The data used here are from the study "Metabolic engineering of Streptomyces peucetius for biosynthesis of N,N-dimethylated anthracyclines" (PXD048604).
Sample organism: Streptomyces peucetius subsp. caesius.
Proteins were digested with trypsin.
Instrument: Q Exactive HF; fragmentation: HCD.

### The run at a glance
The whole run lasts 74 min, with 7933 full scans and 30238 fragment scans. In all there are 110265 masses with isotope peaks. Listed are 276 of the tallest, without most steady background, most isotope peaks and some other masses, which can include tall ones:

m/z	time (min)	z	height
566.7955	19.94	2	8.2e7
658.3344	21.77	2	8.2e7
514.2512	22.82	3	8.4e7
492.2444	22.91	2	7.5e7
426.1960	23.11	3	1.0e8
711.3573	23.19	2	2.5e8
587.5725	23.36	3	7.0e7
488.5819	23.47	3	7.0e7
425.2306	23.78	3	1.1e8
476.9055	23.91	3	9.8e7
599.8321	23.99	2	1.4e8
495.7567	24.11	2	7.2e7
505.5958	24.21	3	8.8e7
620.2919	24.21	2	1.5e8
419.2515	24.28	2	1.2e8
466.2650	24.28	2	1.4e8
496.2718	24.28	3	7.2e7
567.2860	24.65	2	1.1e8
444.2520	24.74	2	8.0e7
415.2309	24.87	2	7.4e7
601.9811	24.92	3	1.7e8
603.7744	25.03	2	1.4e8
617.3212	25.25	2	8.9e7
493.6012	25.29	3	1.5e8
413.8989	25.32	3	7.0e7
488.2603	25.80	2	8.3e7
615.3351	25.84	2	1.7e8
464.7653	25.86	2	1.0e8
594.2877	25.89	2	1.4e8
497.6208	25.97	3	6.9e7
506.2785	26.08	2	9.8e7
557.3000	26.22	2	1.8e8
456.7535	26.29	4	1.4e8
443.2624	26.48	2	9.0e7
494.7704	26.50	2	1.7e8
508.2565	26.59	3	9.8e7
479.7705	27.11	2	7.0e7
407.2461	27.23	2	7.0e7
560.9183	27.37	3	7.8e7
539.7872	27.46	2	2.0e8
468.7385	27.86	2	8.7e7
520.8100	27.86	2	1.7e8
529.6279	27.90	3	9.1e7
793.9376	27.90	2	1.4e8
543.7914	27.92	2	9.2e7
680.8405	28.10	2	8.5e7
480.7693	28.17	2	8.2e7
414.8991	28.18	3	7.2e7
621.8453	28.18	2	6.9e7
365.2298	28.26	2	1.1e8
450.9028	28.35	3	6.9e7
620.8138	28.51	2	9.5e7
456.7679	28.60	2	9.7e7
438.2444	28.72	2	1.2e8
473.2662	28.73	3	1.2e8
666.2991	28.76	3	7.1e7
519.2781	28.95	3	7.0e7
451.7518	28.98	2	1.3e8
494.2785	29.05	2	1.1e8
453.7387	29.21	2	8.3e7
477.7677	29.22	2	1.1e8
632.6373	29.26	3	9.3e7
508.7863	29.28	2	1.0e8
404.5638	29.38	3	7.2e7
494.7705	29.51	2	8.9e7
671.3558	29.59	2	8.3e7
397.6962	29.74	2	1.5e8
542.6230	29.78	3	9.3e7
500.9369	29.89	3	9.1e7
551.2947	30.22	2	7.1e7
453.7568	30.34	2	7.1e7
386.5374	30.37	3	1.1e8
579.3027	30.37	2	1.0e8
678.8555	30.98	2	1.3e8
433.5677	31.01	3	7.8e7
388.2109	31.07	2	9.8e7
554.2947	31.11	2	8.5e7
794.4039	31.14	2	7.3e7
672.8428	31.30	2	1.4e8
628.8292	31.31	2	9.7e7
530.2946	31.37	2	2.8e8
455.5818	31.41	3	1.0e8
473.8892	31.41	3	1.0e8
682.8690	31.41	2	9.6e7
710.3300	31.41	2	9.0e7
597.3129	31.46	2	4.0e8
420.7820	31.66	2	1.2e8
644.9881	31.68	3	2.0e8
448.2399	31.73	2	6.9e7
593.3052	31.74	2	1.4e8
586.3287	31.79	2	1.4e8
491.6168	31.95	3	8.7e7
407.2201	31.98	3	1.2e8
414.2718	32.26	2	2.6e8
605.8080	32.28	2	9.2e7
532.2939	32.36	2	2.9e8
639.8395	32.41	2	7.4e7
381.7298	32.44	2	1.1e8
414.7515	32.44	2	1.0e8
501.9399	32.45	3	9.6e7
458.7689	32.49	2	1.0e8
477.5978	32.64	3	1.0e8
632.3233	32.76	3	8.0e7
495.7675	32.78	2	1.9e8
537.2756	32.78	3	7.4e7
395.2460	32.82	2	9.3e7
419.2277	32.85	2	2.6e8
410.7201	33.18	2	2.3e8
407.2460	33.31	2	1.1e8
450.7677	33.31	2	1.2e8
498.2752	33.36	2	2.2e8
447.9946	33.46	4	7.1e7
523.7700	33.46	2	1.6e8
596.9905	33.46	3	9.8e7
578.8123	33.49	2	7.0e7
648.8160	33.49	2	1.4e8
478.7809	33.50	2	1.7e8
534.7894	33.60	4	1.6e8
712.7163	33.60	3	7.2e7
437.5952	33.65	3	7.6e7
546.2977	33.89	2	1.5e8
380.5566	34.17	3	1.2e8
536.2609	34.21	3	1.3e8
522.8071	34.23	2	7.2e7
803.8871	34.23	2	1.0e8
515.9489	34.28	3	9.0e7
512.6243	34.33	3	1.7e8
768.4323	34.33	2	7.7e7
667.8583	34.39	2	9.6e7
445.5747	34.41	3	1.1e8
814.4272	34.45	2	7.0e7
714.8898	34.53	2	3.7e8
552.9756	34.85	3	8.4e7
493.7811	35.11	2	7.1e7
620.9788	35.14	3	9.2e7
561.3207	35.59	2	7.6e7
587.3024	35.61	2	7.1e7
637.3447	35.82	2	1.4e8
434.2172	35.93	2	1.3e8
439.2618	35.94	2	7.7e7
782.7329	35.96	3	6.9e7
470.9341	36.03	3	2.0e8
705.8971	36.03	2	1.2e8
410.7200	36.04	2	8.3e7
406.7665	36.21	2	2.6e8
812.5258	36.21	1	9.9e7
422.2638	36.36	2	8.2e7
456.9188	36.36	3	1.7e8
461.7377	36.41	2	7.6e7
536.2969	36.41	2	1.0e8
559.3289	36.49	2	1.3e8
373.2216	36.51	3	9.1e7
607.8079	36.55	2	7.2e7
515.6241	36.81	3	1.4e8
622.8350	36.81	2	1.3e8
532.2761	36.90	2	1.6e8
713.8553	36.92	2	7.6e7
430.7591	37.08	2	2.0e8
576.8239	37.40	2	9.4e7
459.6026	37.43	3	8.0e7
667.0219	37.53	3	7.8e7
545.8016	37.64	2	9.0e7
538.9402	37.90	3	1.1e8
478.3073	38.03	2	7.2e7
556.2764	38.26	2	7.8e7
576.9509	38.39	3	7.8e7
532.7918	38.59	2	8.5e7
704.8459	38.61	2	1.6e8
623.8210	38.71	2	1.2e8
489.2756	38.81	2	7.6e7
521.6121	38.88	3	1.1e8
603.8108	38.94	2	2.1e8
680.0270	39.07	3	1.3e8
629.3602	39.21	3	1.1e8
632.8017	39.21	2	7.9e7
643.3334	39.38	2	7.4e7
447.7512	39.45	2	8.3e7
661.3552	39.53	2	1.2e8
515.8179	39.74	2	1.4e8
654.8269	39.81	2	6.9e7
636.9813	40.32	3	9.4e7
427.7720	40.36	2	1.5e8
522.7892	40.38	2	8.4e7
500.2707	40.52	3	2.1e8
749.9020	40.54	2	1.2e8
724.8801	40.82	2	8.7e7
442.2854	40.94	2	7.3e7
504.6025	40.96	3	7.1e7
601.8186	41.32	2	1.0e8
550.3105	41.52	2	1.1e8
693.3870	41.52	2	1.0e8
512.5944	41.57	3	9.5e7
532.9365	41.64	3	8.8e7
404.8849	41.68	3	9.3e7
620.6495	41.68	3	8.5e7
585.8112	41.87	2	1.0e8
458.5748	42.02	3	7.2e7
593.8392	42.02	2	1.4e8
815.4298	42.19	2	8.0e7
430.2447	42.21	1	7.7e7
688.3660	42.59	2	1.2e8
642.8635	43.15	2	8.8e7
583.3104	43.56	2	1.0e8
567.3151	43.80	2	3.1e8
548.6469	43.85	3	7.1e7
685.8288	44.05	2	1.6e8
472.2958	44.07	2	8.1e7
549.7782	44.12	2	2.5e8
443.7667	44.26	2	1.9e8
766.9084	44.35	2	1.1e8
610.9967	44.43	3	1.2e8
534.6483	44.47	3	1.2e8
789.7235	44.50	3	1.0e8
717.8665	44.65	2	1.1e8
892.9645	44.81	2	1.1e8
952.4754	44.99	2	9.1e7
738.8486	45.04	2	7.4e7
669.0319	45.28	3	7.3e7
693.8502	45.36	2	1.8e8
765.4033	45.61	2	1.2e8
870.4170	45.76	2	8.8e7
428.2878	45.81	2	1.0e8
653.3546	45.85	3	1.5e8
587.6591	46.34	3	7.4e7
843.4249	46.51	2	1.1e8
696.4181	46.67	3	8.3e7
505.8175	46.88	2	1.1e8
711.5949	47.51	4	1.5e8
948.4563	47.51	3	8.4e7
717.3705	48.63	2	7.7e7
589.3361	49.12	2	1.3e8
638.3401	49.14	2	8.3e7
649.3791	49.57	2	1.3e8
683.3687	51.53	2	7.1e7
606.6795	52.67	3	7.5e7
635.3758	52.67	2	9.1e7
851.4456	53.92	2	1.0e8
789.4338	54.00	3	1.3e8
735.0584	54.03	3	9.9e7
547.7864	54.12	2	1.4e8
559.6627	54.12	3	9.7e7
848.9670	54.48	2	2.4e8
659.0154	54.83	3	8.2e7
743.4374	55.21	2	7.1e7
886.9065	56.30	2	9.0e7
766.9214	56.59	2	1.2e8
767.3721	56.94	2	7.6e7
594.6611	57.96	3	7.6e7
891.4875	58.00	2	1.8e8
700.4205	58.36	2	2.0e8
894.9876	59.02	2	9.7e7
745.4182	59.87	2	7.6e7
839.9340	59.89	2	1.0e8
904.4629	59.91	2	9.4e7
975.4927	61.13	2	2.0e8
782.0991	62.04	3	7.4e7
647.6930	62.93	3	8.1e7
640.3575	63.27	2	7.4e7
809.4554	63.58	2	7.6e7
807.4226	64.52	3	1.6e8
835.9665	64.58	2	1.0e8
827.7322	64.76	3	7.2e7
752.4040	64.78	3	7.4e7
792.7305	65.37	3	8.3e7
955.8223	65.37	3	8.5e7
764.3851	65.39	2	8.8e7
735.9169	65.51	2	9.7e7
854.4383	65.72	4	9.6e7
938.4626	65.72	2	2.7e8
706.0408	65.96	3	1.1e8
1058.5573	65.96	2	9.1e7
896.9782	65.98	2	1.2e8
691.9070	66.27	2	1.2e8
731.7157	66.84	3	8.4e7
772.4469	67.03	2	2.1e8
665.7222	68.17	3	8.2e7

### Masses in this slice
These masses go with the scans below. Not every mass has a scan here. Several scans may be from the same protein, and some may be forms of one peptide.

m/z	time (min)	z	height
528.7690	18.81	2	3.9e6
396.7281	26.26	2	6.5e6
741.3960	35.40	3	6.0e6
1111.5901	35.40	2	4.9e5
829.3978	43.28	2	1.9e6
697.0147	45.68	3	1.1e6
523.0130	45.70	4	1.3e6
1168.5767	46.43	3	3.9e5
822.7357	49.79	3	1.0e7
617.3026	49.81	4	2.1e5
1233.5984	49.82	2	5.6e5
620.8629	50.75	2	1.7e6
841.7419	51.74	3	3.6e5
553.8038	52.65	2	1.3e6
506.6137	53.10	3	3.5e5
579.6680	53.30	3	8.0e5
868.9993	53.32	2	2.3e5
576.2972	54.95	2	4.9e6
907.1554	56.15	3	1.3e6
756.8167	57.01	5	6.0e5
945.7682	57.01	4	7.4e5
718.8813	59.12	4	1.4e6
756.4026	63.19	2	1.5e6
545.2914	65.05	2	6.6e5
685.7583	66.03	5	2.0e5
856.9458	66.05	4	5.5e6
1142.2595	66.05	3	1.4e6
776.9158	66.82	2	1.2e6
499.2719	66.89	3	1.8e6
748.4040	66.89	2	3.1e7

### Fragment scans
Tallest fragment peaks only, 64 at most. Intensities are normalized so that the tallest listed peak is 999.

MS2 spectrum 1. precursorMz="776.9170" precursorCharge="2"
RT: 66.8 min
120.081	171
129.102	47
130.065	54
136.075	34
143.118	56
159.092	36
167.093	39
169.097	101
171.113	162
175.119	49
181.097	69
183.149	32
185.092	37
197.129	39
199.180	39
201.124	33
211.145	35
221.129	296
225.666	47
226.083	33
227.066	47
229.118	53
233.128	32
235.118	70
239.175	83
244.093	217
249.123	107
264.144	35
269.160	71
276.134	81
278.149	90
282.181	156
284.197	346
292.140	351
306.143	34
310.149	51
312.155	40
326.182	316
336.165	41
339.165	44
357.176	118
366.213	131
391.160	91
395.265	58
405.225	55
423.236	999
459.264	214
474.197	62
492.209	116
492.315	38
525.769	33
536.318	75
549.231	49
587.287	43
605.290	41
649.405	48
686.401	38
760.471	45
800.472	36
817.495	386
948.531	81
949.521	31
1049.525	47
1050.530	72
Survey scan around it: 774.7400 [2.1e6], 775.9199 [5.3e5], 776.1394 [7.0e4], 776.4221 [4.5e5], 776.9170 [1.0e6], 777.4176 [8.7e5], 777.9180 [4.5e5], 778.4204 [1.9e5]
Call: TFQDLMPAILPH[Carbamidomethyl]L, 75%
Fragment ions:
y2+	326.182
y3+	423.236
y4+	536.318
y5+	649.405
y7+	817.495
y8+	948.531
b2+	249.123
b4+	492.209
b5+	605.290
y3-H2O+	405.225
b4-H2O+	474.197
b5-H2O+	587.287
a2+	221.129
internal-PA	169.097
internal-LP-CO	183.149
internal-DL-CO	201.124
internal-LP	211.145
internal-DL	229.118
internal-QD	244.093
internal-PH[Carbamidomethyl]-CO	264.144
internal-FQ	276.134
internal-PAI	282.181
internal-PH[Carbamidomethyl]	292.140
internal-QDL	357.176
internal-FQD	391.160
internal-PAIL	395.265
internal-PAILP	492.315
internal-PAILPH[Carbamidomethyl]	686.401
immonium F	120.081

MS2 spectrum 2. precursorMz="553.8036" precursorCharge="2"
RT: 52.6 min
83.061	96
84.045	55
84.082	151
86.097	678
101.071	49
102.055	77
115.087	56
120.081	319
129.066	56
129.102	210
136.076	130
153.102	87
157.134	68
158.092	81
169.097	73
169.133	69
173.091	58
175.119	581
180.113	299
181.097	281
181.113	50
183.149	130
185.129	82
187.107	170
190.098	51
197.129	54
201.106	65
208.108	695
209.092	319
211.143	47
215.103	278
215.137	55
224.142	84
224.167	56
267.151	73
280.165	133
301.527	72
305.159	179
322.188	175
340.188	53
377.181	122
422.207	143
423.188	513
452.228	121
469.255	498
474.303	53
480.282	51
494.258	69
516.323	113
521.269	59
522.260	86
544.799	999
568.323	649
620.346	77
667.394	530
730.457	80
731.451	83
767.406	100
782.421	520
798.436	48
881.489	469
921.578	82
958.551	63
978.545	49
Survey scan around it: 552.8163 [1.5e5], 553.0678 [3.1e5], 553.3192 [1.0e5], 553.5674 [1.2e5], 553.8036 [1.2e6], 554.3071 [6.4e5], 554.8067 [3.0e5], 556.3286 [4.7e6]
Call: QPVDVVFFR, 99%
Fragment ions:
y1+	175.119
y2+	322.188
y3+	469.255
y4+	568.323
y5+	667.394
y6+	782.421
y7+	881.489
y8+	978.545
y1-NH3+	158.092
y2-NH3+	305.159
y3-NH3+	452.228
b2-H2O+	208.108
b2-NH3+	209.092
b4-H2O+	422.207
b4-NH3+	423.188
b5-H2O+	521.269
b5-NH3+	522.260
b6-H2O+	620.346
b7-H2O+	767.406
a1+	101.071
p-H2O++	544.799
internal-PV-CO	169.133
internal-VD-CO	187.107
internal-PV	197.129
internal-VD	215.103
immonium Q-NH3	84.045
immonium F	120.081
Probably mixed in: LKELAENPIELPMTIGGVKR/4 at m/z 552.82, with y5+ 516.323, y7+ 730.457, b7+ 798.436, y9+ 958.551

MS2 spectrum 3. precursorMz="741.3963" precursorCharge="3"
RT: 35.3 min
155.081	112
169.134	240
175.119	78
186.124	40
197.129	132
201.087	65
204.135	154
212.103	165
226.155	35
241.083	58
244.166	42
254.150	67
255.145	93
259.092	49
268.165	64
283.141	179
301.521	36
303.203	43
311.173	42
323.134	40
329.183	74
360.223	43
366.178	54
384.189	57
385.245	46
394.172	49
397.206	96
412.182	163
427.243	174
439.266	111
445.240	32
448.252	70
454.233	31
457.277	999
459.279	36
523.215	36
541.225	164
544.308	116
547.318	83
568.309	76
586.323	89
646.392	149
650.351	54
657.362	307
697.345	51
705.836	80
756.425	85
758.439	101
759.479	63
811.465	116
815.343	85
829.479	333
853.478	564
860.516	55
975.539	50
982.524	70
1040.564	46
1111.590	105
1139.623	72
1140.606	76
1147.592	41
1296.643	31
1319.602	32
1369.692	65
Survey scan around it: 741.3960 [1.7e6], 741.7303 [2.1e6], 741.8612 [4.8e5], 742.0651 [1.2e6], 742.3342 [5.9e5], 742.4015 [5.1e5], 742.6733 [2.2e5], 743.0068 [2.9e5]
Call: KSTGAVLTAPGGAEEPVGEPGVAK, 90%
Fragment ions:
y7+	657.362
y7++	329.183
y8+	756.425
y9+	853.478
y9++	427.243
y10+	982.524
y14+	1296.643
y15++	697.345
b5+	445.240
b6+	544.308
b8+	758.439
b9+	829.479
b12+	1040.564
b15+	1369.692
b9-H2O+	811.465
p++	1111.590
internal-PGG	212.103
internal-PVG	254.150
internal-APGG	283.141
internal-AVLT	385.245
internal-PGGAE	412.182
internal-PGGAEE	541.225

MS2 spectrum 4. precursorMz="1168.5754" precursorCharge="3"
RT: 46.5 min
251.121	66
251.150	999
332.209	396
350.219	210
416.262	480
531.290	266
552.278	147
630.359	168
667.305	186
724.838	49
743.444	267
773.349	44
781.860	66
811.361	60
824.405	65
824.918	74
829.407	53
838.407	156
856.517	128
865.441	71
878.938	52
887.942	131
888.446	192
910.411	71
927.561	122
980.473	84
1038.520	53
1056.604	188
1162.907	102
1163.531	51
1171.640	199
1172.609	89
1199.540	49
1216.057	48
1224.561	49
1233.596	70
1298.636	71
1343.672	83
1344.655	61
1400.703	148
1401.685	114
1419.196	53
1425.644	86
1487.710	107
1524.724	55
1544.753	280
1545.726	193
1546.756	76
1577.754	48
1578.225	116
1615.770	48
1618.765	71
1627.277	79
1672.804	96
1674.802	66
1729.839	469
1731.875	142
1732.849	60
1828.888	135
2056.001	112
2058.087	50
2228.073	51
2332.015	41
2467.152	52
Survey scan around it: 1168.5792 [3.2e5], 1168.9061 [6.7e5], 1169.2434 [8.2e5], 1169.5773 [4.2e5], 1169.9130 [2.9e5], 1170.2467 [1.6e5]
Call: HLVSDDGSVKHTGDNLVGGAGSGGDDEAILVDLQR, 99%
Fragment ions:
y3+	416.262
y4+	531.290
y5+	630.359
y6+	743.444
y7+	856.517
y8+	927.561
y9+	1056.604
y10+	1171.640
y12+	1343.672
y13+	1400.703
y14+	1487.710
y15+	1544.753
y16+	1615.770
y17+	1672.804
y18+	1729.839
y19+	1828.888
y21+	2056.001
y23+	2228.073
y25++	1233.596
y29++	1419.196
y32++	1577.754
y33++	1627.277
b2+	251.150
b3+	350.219
b5+	552.278
b6+	667.305
b8+	811.361
b9+	910.411
b10+	1038.520
b14++	724.838
b15++	781.860
b16++	838.407
b17++	887.942
b20++	980.473
b26++	1224.561
y33-NH3++	1618.765
y34-H2O++	1674.802
b3-H2O+	332.209
b15-NH3++	773.349
b16-H2O++	829.407
b17-H2O++	878.938
b26-NH3++	1216.057
p-NH3+++	1162.907
b17++ isotope	888.446

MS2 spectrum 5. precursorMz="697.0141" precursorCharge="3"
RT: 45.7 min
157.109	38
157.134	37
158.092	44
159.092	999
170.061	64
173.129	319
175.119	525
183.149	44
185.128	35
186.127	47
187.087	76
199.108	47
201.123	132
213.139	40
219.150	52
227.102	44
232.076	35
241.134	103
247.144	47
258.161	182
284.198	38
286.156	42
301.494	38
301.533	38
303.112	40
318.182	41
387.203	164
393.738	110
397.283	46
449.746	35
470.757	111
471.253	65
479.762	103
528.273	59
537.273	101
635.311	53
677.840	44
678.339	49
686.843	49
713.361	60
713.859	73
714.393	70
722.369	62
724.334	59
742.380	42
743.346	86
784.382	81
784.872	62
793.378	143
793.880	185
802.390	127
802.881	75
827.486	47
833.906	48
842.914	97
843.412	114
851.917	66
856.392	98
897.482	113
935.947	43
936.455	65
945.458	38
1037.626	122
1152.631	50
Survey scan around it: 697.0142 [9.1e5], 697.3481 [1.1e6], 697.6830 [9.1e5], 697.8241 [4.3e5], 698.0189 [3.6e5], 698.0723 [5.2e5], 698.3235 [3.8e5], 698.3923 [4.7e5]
Call: SLWVC[Carbamidomethyl]AALDDGDREAVRR, 98%
Fragment ions:
y1+	175.119
y6++	393.738
y8++	479.762
y9++	537.273
y12++	686.843
y13++	722.369
y14++	802.390
y15++	851.917
b2+	201.123
b3+	387.203
y1-H2O+	157.109
y1-NH3+	158.092
y8-H2O++	470.757
y8-NH3++	471.253
y9-H2O++	528.273
y12-H2O++	677.840
y12-NH3++	678.339
y13-H2O++	713.361
y13-NH3++	713.859
y14-H2O++	793.378
y15-H2O++	842.914
y15-NH3++	843.412
y16-H2O++	935.947
a2+	173.129
internal-AL-CO	157.134
internal-AL	185.128
internal-C[Carbamidomethyl]A	232.076
internal-WV-CO	258.161
internal-WV	286.156
internal-C[Carbamidomethyl]AA	303.112
immonium W	159.092
y14-H2O++ isotope	793.880
y16-H2O++ isotope	936.455

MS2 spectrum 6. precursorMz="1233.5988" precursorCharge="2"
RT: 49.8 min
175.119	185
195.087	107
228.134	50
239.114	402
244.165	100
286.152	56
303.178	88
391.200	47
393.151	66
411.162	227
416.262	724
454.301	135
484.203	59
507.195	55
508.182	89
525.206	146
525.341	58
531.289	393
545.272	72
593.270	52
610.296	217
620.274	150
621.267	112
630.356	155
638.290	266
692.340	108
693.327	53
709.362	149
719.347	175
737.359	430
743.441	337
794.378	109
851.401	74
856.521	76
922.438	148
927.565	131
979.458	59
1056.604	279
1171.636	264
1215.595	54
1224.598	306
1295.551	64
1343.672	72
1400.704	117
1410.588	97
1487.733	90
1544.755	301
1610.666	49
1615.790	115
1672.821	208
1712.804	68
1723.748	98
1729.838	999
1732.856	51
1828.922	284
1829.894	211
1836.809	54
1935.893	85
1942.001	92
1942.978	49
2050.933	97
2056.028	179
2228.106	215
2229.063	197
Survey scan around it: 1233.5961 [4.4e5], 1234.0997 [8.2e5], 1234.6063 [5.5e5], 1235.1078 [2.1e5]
Relative to scan 4, this peptide measures about 1037.52 Da lighter. Shared peaks include that scan's y12+, y13+, y14+, y15+, y16+, y17+, y18+ and y21+.
Call: HTGDNLVGGAGSGGDDEAILVDLQR, 99%
Fragment ions:
y1+	175.119
y2+	303.178
y3+	416.262
y4+	531.289
y5+	630.356
y6+	743.441
y7+	856.521
y8+	927.565
y9+	1056.604
y10+	1171.636
y12+	1343.672
y13+	1400.704
y14+	1487.733
y15+	1544.755
y16+	1615.790
y17+	1672.821
y18+	1729.838
y20+	1942.001
y21+	2056.028
b2+	239.114
b4+	411.162
b5+	525.206
b6+	638.290
b7+	737.359
b8+	794.378
b9+	851.401
b10+	922.438
b11+	979.458
b15+	1295.551
b16+	1410.588
b18+	1610.666
b19+	1723.748
b21+	1935.893
b22+	2050.933
y2-NH3+	286.152
y13-NH3++	692.340
y18-NH3+	1712.804
b4-H2O+	393.151
b5-H2O+	507.195
b5-NH3+	508.182
b6-H2O+	620.274
b6-NH3+	621.267
b7-H2O+	719.347
a6+	610.296
a7+	709.362
p-H2O++	1224.598
internal-NL	228.134

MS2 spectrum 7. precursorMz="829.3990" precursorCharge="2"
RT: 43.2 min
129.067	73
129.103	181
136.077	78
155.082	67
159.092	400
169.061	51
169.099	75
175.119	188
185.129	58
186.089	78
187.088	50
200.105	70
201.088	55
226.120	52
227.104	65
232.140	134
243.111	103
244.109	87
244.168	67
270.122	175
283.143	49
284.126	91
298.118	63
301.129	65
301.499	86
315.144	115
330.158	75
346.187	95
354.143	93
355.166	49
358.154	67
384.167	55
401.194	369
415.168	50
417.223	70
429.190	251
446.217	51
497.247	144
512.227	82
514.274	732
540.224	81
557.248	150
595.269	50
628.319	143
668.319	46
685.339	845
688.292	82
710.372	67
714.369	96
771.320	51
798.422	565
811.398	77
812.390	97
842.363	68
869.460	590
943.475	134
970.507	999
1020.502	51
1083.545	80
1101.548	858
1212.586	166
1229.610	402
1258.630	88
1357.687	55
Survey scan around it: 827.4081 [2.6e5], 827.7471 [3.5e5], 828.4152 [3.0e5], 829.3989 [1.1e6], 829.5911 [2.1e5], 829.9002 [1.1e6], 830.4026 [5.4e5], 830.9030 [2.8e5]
Call: AGGGWQMTALGNPANGR, 99%
Fragment ions:
y1+	175.119
y2+	232.140
y3+	346.187
y4+	417.223
y5+	514.274
y6+	628.319
y7+	685.339
y8+	798.422
y9+	869.460
y10+	970.507
y11+	1101.548
y12+	1229.610
b2+	129.067
b3+	186.089
b4+	243.111
b5+	429.190
b6+	557.248
b7+	688.292
y5-NH3+	497.247
y7-NH3+	668.319
y11-H2O+	1083.545
y12-NH3+	1212.586
b6-NH3+	540.224
b8-H2O+	771.320
b9-H2O+	842.363
a5+	401.194
internal-PA	169.099
internal-AL	185.129
internal-GW	244.109
internal-NPA	283.143
internal-GGW	301.129
internal-WQ	315.144
internal-GGGW	358.154
immonium W	159.092

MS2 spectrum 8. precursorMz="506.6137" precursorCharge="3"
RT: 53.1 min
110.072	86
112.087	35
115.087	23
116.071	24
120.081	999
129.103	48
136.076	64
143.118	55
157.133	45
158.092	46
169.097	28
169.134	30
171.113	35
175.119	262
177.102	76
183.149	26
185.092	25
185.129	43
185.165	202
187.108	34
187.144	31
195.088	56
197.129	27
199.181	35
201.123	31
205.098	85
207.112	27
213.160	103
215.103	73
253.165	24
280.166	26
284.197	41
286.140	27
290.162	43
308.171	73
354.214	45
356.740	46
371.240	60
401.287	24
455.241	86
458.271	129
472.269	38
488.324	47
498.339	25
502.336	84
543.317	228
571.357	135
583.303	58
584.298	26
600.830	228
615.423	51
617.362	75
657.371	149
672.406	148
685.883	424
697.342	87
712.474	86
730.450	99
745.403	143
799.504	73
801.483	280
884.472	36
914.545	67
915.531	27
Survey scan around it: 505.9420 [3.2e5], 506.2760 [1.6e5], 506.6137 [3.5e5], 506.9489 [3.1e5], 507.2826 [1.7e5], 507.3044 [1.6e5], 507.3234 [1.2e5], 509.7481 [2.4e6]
Call: FGLDAIRPASMLAR, 90%
Fragment ions:
y1+	175.119
y7+	745.403
y10++	543.317
y11++	600.830
y12++	657.371
y13++	685.883
b2+	205.098
y1-NH3+	158.092
y4-H2O+	472.269
y8-NH3+	884.472
a2+	177.102
internal-GL-CO	143.118
internal-AI-CO	157.133
internal-PA	169.097
internal-GL	171.113
internal-AI	185.129
internal-GLD	286.140
immonium R-NH3	112.087
immonium F	120.081
Probably mixed in: VLALETLVR/2 at m/z 507.32, with b2+ 213.160, b3+ 284.197, y5+ 617.362, y6+ 730.450, y7+ 801.483

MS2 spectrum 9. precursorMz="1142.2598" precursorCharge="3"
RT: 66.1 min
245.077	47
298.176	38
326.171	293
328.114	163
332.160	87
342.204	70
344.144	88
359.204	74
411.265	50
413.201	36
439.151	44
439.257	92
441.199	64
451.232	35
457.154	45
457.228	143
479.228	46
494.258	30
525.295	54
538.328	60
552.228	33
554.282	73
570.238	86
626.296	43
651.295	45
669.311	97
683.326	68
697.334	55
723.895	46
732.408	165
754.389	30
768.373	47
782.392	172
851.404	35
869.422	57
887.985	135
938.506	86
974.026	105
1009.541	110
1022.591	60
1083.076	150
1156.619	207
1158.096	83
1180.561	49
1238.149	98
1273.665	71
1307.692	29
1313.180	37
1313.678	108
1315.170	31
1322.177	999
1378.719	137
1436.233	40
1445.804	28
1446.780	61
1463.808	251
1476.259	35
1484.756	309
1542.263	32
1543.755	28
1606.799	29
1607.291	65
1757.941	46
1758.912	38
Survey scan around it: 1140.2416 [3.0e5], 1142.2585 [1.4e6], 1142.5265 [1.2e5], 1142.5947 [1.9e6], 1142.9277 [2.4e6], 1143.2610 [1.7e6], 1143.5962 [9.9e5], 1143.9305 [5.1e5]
Call: LVEDPDLPAYFFAATPVDQLAELHLGSRPSR, 99%
Fragment ions:
y3+	359.204
y9+	1022.591
y13+	1463.808
y13++	732.408
y16++	887.985
y17++	938.506
y18++	974.026
y19++	1009.541
y20++	1083.076
y21++	1156.619
y22++	1238.149
y23++	1273.665
y24++	1322.177
y25++	1378.719
y26++	1436.233
y27++	1484.756
y28++	1542.263
y29++	1606.799
b3+	342.204
b4+	457.228
b5+	554.282
b6+	669.311
b7+	782.392
y13-H2O+	1445.804
y13-NH3+	1446.780
y13-NH3++	723.895
y16-NH3+	1757.941
y24-H2O++	1313.180
y24-NH3++	1313.678
y27-NH3++	1476.259
b6-H2O+	651.295
internal-ED	245.077
internal-TPV	298.176
internal-PDL	326.171
internal-DPD	328.114
internal-PAY	332.160
internal-VED	344.144
internal-TPVD	413.201
internal-VEDP	441.199
internal-AELH	451.232
internal-EDPD	457.154
internal-PAYF	479.228
internal-PDLPA	494.258
internal-PAYFF	626.296
internal-PAYFFA	697.334
y29++ isotope	1607.291

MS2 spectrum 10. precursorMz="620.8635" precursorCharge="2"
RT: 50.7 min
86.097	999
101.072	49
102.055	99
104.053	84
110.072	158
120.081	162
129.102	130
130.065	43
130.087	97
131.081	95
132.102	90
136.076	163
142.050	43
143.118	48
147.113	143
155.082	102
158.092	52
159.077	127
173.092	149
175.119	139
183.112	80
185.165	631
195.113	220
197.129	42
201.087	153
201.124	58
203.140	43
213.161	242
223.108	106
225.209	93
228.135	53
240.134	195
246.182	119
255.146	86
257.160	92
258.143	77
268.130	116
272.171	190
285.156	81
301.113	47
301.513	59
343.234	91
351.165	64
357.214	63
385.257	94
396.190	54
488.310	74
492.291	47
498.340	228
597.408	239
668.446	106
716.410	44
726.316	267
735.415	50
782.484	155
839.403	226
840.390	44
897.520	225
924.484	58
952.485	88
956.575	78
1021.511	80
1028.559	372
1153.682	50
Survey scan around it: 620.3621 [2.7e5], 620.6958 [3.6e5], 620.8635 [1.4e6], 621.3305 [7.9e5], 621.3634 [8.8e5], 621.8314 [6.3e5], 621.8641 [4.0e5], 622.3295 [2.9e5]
Call: LVMDNAVLLPR, 90%
Fragment ions:
y1+	175.119
y2+	272.171
y3+	385.257
y4+	498.340
y5+	597.408
y6+	668.446
y7+	782.484
y8+	897.520
y9+	1028.559
b2+	213.161
y1-NH3+	158.092
y2-NH3+	255.146
a2+	185.165
internal-NAV	285.156
internal-DNA	301.113
immonium L/I	86.097
immonium M	104.053

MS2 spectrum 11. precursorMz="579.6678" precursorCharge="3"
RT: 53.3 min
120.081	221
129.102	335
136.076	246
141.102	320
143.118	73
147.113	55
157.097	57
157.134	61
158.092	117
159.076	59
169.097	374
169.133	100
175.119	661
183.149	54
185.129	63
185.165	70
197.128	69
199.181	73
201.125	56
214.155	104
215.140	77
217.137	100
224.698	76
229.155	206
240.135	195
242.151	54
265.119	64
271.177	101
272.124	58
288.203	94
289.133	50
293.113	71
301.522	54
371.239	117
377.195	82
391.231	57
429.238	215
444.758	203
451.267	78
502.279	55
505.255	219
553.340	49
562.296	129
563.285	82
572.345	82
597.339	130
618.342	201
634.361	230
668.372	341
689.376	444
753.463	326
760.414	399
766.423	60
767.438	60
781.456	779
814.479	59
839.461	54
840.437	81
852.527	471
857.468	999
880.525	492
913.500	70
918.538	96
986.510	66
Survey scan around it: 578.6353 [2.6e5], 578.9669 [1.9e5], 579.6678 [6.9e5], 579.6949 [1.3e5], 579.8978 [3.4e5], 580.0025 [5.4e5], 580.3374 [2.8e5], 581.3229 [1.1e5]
Call: ITRPEALVPAALQAMR, 99%
Fragment ions:
y1+	175.119
y3+	377.195
y4+	505.255
y5+	618.342
y6+	689.376
y7+	760.414
y8+	857.468
y8++	429.238
b2+	215.140
b3+	371.239
b5+	597.339
b6+	668.372
b7+	781.456
b7++	391.231
b8+	880.525
y1-NH3+	158.092
y2-NH3+	289.133
y8-NH3+	840.437
b2-H2O+	197.128
b4-NH3+	451.267
a7+	753.463
a8+	852.527
internal-PA-CO	141.102
internal-AL-CO	157.134
internal-PA	169.097
internal-AL	185.129
internal-LQ-CO	214.155
internal-PAA	240.135
internal-LQ	242.151

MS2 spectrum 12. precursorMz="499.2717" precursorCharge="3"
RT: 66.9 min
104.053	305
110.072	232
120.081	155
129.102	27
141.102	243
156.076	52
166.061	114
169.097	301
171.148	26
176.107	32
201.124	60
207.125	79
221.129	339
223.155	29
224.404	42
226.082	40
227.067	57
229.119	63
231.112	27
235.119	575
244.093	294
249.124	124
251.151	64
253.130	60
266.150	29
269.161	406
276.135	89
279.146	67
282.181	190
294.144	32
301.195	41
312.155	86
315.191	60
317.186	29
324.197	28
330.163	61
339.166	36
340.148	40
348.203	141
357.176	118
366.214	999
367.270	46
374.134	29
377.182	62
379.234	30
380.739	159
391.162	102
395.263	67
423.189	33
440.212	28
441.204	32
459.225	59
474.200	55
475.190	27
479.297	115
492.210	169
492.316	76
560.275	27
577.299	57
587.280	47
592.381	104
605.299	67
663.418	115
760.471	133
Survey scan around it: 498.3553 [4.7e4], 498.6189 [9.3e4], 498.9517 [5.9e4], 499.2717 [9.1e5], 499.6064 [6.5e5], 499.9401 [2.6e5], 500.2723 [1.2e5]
Call: TFQDLMPAILPHL, 99%
Fragment ions:
y2+	269.161
y3+	366.214
y4+	479.297
y5+	592.381
y6+	663.418
y7+	760.471
y7++	380.739
b2+	249.124
b3+	377.182
b4+	492.210
b5+	605.299
y2-H2O+	251.151
y3-H2O+	348.203
b2-H2O+	231.112
b4-H2O+	474.200
b5-H2O+	587.280
a2+	221.129
a5+	577.299
internal-PA-CO	141.102
internal-PA	169.097
internal-DL-CO	201.124
internal-PH-CO	207.125
internal-DL	229.119
internal-PH	235.119
internal-QD	244.093
internal-FQ	276.135
internal-PAI	282.181
internal-QDL	357.176
internal-FQD	391.162
internal-PAIL	395.263
internal-PAILP	492.316
immonium M	104.053
immonium H	110.072
immonium F	120.081

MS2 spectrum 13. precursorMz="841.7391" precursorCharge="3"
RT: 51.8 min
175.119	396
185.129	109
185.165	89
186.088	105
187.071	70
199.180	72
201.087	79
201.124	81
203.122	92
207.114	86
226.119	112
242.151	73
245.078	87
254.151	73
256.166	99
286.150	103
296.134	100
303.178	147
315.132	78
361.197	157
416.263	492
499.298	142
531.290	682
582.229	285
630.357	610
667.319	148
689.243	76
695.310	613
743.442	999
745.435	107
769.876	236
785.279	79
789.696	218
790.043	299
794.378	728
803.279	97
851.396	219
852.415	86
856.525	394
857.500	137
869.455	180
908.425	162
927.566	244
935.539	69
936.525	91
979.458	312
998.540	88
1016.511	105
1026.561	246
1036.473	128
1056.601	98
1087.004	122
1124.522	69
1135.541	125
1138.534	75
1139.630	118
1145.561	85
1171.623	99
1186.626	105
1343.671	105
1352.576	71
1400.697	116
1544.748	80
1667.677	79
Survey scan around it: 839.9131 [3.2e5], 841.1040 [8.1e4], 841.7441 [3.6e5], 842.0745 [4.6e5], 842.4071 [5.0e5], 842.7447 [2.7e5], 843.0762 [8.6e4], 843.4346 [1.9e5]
Call: H[Carbamidomethyl]TGDNLVGGAGSGGDDEAILVDLQR, 40% or [Carbamidomethyl]-HTGDNLVGGAGSGGDDEAILVDLQR, 30%
Fragment ions, taking the likeliest candidate:
y1+	175.119
y2+	303.178
y3+	416.263
y4+	531.290
y5+	630.357
y6+	743.442
y7+	856.525
y8+	927.566
y9+	1056.601
y10+	1171.623
y12+	1343.671
y13+	1400.697
y15+	1544.748
b2+	296.134
b5+	582.229
b6+	695.310
b7+	794.378
b8+	851.396
b9+	908.425
b10+	979.458
b11+	1036.473
b15+	1352.576
b18+	1667.677
y2-NH3+	286.150
a6+	667.319
internal-AI	185.129
internal-GGA	186.088
internal-EA	201.087
internal-LQ	242.151
internal-DE	245.078

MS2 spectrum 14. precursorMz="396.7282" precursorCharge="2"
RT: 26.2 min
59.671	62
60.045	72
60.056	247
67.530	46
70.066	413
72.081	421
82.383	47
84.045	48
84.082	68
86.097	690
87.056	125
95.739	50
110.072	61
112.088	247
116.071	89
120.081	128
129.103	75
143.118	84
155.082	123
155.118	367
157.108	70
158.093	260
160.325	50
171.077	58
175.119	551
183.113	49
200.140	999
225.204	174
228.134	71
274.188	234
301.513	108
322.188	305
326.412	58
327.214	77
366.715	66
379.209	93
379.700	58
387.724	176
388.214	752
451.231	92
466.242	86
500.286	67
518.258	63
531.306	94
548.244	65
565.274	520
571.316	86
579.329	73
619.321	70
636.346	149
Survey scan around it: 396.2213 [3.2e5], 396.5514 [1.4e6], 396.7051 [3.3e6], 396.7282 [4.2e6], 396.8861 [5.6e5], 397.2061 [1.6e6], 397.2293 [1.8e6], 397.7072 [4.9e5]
Call: RGLFGSR, 99%
Fragment ions:
y1+	175.119
y4+	466.242
y5+	579.329
y6+	636.346
b3+	327.214
b5+	531.306
y1-H2O+	157.108
y1-NH3+	158.093
y6-NH3+	619.321
p-H2O++	387.724
p-NH3++	388.214
immonium S	60.045
immonium L/I	86.097
immonium R-NH3	112.088
immonium F	120.081

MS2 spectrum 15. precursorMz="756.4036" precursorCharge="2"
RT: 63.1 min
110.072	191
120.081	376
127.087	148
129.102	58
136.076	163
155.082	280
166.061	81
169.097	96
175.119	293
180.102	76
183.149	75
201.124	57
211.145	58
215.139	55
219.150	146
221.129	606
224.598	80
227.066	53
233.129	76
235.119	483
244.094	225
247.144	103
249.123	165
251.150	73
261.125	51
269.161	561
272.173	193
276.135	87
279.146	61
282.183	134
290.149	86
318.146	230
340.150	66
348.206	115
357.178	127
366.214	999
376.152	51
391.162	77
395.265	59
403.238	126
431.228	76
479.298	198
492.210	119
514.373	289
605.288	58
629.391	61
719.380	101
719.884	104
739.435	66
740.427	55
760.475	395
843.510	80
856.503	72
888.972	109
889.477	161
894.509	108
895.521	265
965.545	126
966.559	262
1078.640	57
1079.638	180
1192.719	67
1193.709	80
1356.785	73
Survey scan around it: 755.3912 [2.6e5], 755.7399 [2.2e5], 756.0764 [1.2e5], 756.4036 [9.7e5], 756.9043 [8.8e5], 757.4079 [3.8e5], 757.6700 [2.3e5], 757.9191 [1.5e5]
Relative to scan 12, this peptide measures about 16.00 Da heavier. Shared peaks include scan 12's b2+, b4+, b5+, y2+, y3+, y4+ and y7+.
Call: TFQDLM[Oxidation]PAILPHL, 99%
Fragment ions:
y2+	269.161
y3+	366.214
y4+	479.298
y7+	760.475
b2+	249.123
b4+	492.210
b5+	605.288
y2-H2O+	251.150
y3-H2O+	348.206
y8-CH4SO+	843.510
a2+	221.129
internal-PAI	282.183
internal-QDL	357.178
internal-DLM[Oxidation]	376.152
internal-FQD	391.162
internal-PAIL	395.265
immonium H	110.072
immonium F	120.081

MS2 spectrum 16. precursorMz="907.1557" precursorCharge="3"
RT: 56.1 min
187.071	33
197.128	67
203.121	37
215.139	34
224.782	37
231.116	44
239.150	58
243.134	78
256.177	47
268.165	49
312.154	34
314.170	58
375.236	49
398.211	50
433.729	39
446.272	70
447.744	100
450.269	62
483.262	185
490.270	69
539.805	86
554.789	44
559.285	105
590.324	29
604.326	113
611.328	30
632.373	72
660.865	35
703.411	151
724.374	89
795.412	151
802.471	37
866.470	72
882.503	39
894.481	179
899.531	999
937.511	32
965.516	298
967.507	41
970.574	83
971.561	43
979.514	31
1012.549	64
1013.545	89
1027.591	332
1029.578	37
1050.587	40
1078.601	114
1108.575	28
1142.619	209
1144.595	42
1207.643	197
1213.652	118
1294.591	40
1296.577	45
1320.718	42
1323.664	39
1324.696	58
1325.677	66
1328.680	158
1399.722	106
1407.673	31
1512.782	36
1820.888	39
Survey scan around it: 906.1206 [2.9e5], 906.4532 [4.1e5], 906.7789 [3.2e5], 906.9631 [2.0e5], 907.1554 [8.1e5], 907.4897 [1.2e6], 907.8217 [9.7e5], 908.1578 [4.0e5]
Call: none found

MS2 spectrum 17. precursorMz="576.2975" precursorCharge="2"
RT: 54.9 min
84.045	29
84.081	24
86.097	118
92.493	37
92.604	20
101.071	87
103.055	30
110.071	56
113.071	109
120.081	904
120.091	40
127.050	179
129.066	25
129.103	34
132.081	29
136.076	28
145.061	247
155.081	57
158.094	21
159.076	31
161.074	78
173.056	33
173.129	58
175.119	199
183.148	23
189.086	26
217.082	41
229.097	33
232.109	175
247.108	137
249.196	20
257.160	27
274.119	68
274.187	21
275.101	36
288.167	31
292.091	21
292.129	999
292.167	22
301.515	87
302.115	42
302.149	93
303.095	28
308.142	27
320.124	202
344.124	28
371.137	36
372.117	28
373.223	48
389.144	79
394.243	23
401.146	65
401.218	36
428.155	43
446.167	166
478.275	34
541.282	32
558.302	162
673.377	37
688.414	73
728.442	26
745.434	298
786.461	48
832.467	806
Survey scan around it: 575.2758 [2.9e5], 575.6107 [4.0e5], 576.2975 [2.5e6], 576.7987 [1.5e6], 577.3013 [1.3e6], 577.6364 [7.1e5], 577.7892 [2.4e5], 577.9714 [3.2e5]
Call: no reliable match

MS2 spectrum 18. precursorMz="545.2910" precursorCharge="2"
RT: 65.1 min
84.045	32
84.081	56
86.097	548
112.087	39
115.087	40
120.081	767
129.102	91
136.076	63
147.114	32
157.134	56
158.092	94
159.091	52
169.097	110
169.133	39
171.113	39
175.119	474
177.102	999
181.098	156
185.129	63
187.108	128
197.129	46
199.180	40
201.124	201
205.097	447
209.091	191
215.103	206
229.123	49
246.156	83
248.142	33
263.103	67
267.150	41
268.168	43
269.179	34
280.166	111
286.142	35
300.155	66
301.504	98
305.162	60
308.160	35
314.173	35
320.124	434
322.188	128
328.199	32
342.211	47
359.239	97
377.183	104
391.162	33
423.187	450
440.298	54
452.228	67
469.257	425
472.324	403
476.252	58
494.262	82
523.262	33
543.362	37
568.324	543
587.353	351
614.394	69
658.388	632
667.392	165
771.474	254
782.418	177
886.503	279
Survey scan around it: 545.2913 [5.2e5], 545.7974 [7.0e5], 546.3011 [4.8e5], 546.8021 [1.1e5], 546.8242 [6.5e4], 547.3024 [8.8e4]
Compared with scan 2, this peptide measures about 17.03 Da lighter. Shared peaks include that scan's y1+, y2+, y3+, y4+, y5+ and y6+.
Call: [Gln->pyro-Glu]-QPVDVVFFR, 99%
Fragment ions:
y1+	175.119
y2+	322.188
y3+	469.257
y4+	568.324
y5+	667.392
y6+	782.418
b2+	209.091
b3+	308.160
b4+	423.187
y1-NH3+	158.092
y2-NH3+	305.162
y3-NH3+	452.228
a1+	84.045
a2+	181.098
a3+	280.166
internal-VDV	314.173
immonium R-NH3	112.087
immonium F	120.081

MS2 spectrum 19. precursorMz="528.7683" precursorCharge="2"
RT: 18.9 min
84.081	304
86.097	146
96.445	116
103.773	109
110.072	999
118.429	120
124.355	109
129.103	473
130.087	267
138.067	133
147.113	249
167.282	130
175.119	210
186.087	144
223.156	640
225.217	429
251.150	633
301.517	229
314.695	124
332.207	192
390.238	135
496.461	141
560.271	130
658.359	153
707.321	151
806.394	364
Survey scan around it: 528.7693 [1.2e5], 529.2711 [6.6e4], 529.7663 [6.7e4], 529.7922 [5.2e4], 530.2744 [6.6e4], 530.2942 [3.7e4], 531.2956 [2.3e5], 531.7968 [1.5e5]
Call: HLVSDDGSVK, 75%
Fragment ions:
y1+	147.113
y4+	390.238
y7+	707.321
y8+	806.394
b2+	251.150
y1-H2O+	129.103
y1-NH3+	130.087
b3-H2O+	332.207
a2+	223.156
immonium K-NH3	84.081
immonium L/I	86.097
immonium H	110.072

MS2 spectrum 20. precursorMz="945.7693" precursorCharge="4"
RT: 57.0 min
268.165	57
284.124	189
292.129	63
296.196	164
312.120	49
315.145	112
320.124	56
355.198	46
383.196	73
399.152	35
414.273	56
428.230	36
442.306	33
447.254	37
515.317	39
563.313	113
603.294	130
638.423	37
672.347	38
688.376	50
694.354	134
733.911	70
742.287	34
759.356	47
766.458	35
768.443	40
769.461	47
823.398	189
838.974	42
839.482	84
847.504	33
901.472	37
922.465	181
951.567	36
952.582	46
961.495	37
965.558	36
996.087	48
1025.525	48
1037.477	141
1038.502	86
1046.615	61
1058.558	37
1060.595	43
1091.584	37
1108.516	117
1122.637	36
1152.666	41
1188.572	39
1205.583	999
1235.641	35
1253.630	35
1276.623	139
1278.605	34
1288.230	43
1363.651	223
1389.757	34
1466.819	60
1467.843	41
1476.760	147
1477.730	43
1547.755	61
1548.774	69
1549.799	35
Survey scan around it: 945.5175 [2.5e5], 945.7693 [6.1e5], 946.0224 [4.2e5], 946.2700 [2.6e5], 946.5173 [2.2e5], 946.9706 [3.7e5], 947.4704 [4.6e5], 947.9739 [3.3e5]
Call: ITVKPVADKVTEGQPLKWQIALSAPADVEMSSTLR with an M+1 precursor, 75% or ITVKPVADKVTEGQPLKWQ[Deamidated]IALSAPADVEMSSTLR, 25%
Fragment ions, taking the likeliest candidate:
y5+	563.313
y6+	694.354
y7+	823.398
y8+	922.465
y10+	1108.516
y11+	1205.583
y11++	603.294
y12+	1276.623
y13+	1363.651
y15+	1547.755
b4+	442.306
b6+	638.423
b9+	952.582
b14+	1466.819
b14++	733.911
b16++	838.974
b21+++	768.443
b3-H2O+	296.196
internal-PVA	268.165
internal-PAD	284.124
internal-WQ	315.145
internal-WQI	428.230
internal-PLKWQI	766.458
b16++ isotope	839.482

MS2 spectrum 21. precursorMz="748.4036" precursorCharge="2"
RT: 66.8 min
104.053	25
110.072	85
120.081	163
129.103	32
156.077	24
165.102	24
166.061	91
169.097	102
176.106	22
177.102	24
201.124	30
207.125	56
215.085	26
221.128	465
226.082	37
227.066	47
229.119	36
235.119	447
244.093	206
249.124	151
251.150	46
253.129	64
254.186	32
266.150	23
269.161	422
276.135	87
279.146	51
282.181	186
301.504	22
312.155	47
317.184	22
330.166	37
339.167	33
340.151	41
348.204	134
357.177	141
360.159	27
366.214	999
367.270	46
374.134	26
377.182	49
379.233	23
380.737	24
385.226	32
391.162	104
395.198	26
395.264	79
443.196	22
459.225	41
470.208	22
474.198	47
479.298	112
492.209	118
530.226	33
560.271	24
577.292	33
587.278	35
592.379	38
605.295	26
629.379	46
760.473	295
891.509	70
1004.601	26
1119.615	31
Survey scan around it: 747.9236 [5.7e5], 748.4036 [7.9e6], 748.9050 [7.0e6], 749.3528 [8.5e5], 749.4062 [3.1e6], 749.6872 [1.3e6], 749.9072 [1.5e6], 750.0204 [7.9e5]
Same neutral mass as scan 12, at another charge and at about the same time. Shared peaks include scan 12's b4+, b5+, y2+, y3+, y4+, y5+, y7+ and y7++.
Call: TFQDLMPAILPHL, 99%
Fragment ions:
y2+	269.161
y3+	366.214
y4+	479.298
y5+	592.379
y7+	760.473
y7++	380.737
y8+	891.509
y9+	1004.601
y10+	1119.615
b2+	249.124
b3+	377.182
b4+	492.209
b5+	605.295
y2-H2O+	251.150
y3-H2O+	348.204
b3-NH3+	360.159
b4-H2O+	474.198
b5-H2O+	587.278
a2+	221.128
internal-PA	169.097
internal-DL-CO	201.124
internal-PH-CO	207.125
internal-DL	229.119
internal-PH	235.119
internal-QD	244.093
internal-FQ	276.135
internal-PAI	282.181
internal-QDL	357.177
internal-FQD	391.162
internal-PAIL	395.264
internal-PAILPH	629.379
immonium M	104.053
immonium H	110.072
immonium F	120.081

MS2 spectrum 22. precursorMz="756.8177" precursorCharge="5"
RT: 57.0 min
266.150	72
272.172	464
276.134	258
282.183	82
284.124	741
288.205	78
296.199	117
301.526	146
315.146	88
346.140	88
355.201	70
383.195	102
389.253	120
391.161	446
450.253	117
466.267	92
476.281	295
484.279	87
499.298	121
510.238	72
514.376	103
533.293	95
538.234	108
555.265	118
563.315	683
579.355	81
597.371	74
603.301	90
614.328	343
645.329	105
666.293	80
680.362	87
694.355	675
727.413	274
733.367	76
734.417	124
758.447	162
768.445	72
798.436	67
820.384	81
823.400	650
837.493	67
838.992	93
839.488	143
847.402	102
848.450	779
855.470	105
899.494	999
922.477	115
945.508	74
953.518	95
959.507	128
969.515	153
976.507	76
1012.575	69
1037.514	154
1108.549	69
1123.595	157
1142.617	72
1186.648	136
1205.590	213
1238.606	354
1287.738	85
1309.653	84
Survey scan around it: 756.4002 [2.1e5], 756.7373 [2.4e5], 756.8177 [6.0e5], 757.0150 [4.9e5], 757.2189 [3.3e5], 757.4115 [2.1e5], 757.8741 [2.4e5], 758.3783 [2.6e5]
Call: ITVKPVADKVTEGQPLKWQIALSAPADVEMSSTLR with an M+1 precursor, 90%
Fragment ions:
y2+	288.205
y3+	389.253
y4+	476.281
y5+	563.315
y6+	694.355
y7+	823.400
y8+	922.477
y9+	1037.514
y10+	1108.549
y11+	1205.590
y11++	603.301
b16++	838.992
b21+++	768.445
b24++	1287.738
y9-H2O++	510.238
b3-H2O+	296.199
internal-PAD	284.124
internal-PVAD	383.195
b16++ isotope	839.488

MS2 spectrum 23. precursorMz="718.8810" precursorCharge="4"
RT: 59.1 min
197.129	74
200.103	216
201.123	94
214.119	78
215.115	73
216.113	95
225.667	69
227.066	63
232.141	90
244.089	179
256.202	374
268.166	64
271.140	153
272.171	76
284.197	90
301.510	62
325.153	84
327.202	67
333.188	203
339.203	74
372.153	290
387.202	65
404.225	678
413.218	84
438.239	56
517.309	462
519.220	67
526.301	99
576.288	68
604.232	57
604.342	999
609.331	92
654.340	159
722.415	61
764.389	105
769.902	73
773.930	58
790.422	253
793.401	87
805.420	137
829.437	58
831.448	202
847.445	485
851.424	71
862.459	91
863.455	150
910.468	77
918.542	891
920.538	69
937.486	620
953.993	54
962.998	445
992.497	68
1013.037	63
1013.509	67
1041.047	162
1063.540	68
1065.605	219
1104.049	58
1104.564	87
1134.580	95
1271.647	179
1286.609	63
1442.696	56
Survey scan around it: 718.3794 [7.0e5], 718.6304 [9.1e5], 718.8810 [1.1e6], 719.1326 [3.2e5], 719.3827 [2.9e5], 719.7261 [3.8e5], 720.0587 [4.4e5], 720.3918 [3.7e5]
Call: AQAAALLSHAEAHPGLALSDVGWSLATGR with an M+2 precursor, 99%
Fragment ions:
y2+	232.141
y3+	333.188
y4+	404.225
y5+	517.309
y6+	604.342
y7+	790.422
y8+	847.445
b2+	200.103
b3+	271.140
b5+	413.218
b6+	526.301
b11+	1063.540
b12+	1134.580
b13+	1271.647
b16++	769.902
b17++	805.420
b20++	962.998
b22++	1041.047
y2-NH3+	215.115
y4-NH3+	387.202
y8-H2O+	829.437
b4-NH3+	325.153
b20-H2O++	953.993
internal-LS	201.123
internal-AAA	214.119
internal-PGL	268.166
internal-AAAL	327.202
internal-PGLA	339.203

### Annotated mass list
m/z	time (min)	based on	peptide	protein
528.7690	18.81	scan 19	HLVSDDGSVK (uncertain)	TerD family protein (A0ABY6I3G1), if the peptide is right
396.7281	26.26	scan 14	RGLFGSR	TerD family protein (A0ABY6I3G1)
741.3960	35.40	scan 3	KSTGAVLTAPGGAEEPVGEPGVAK	-
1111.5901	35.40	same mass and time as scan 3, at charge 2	KSTGAVLTAPGGAEEPVGEPGVAK	-
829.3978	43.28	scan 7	AGGGWQMTALGNPANGR	TerD family protein (A0ABY6I3G1)
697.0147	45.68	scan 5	SLWVC[Carbamidomethyl]AALDDGDREAVRR	-
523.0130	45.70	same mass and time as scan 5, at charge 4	SLWVC[Carbamidomethyl]AALDDGDREAVRR	-
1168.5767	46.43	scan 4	HLVSDDGSVKHTGDNLVGGAGSGGDDEAILVDLQR	TerD family protein (A0ABY6I3G1)
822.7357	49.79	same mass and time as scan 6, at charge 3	HTGDNLVGGAGSGGDDEAILVDLQR	TerD family protein (A0ABY6I3G1)
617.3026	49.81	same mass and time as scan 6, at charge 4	HTGDNLVGGAGSGGDDEAILVDLQR	TerD family protein (A0ABY6I3G1)
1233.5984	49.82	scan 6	HTGDNLVGGAGSGGDDEAILVDLQR	TerD family protein (A0ABY6I3G1)
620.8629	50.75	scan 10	LVMDNAVLLPR	-
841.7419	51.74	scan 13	H[Carbamidomethyl]TGDNLVGGAGSGGDDEAILVDLQR (only a guess)	TerD family protein (A0ABY6I3G1), if the peptide is right
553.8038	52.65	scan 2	QPVDVVFFR	TerD family protein (A0ABY6I3G1)
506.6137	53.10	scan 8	FGLDAIRPASMLAR	NAD(P)/FAD-dependent oxidoreductase (A0ABY6IEM5)
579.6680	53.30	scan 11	ITRPEALVPAALQAMR	-
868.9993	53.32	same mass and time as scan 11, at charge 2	ITRPEALVPAALQAMR	-
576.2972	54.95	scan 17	unknown	-
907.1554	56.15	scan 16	unknown	-
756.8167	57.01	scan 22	ITVKPVADKVTEGQPLKWQIALSAPADVEMSSTLR with an M+1 precursor	-
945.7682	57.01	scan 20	ITVKPVADKVTEGQPLKWQIALSAPADVEMSSTLR with an M+1 precursor (uncertain)	-
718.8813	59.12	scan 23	AQAAALLSHAEAHPGLALSDVGWSLATGR with an M+2 precursor	-
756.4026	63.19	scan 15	TFQDLM[Oxidation]PAILPHL	TerD family protein (A0ABY6I3G1)
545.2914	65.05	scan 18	[Gln->pyro-Glu]-QPVDVVFFR	TerD family protein (A0ABY6I3G1)
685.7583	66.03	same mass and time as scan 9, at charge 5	LVEDPDLPAYFFAATPVDQLAELHLGSRPSR	-
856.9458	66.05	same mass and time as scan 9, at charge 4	LVEDPDLPAYFFAATPVDQLAELHLGSRPSR	-
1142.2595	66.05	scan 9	LVEDPDLPAYFFAATPVDQLAELHLGSRPSR	-
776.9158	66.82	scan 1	TFQDLMPAILPH[Carbamidomethyl]L (uncertain)	TerD family protein (A0ABY6I3G1), if the peptide is right
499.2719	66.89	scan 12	TFQDLMPAILPHL	TerD family protein (A0ABY6I3G1)
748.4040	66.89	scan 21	TFQDLMPAILPHL	TerD family protein (A0ABY6I3G1)

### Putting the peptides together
- Scans 2, 4, 6, 7, 12, 14, 15, 18 and 21: 6 peptides of TerD family protein (OGH68_08500, A0ABY6I3G1). These scans cover residues 36-42, 59-102 and 163-192 of its 192 residues. Scans 1, 13 and 19 may belong here too.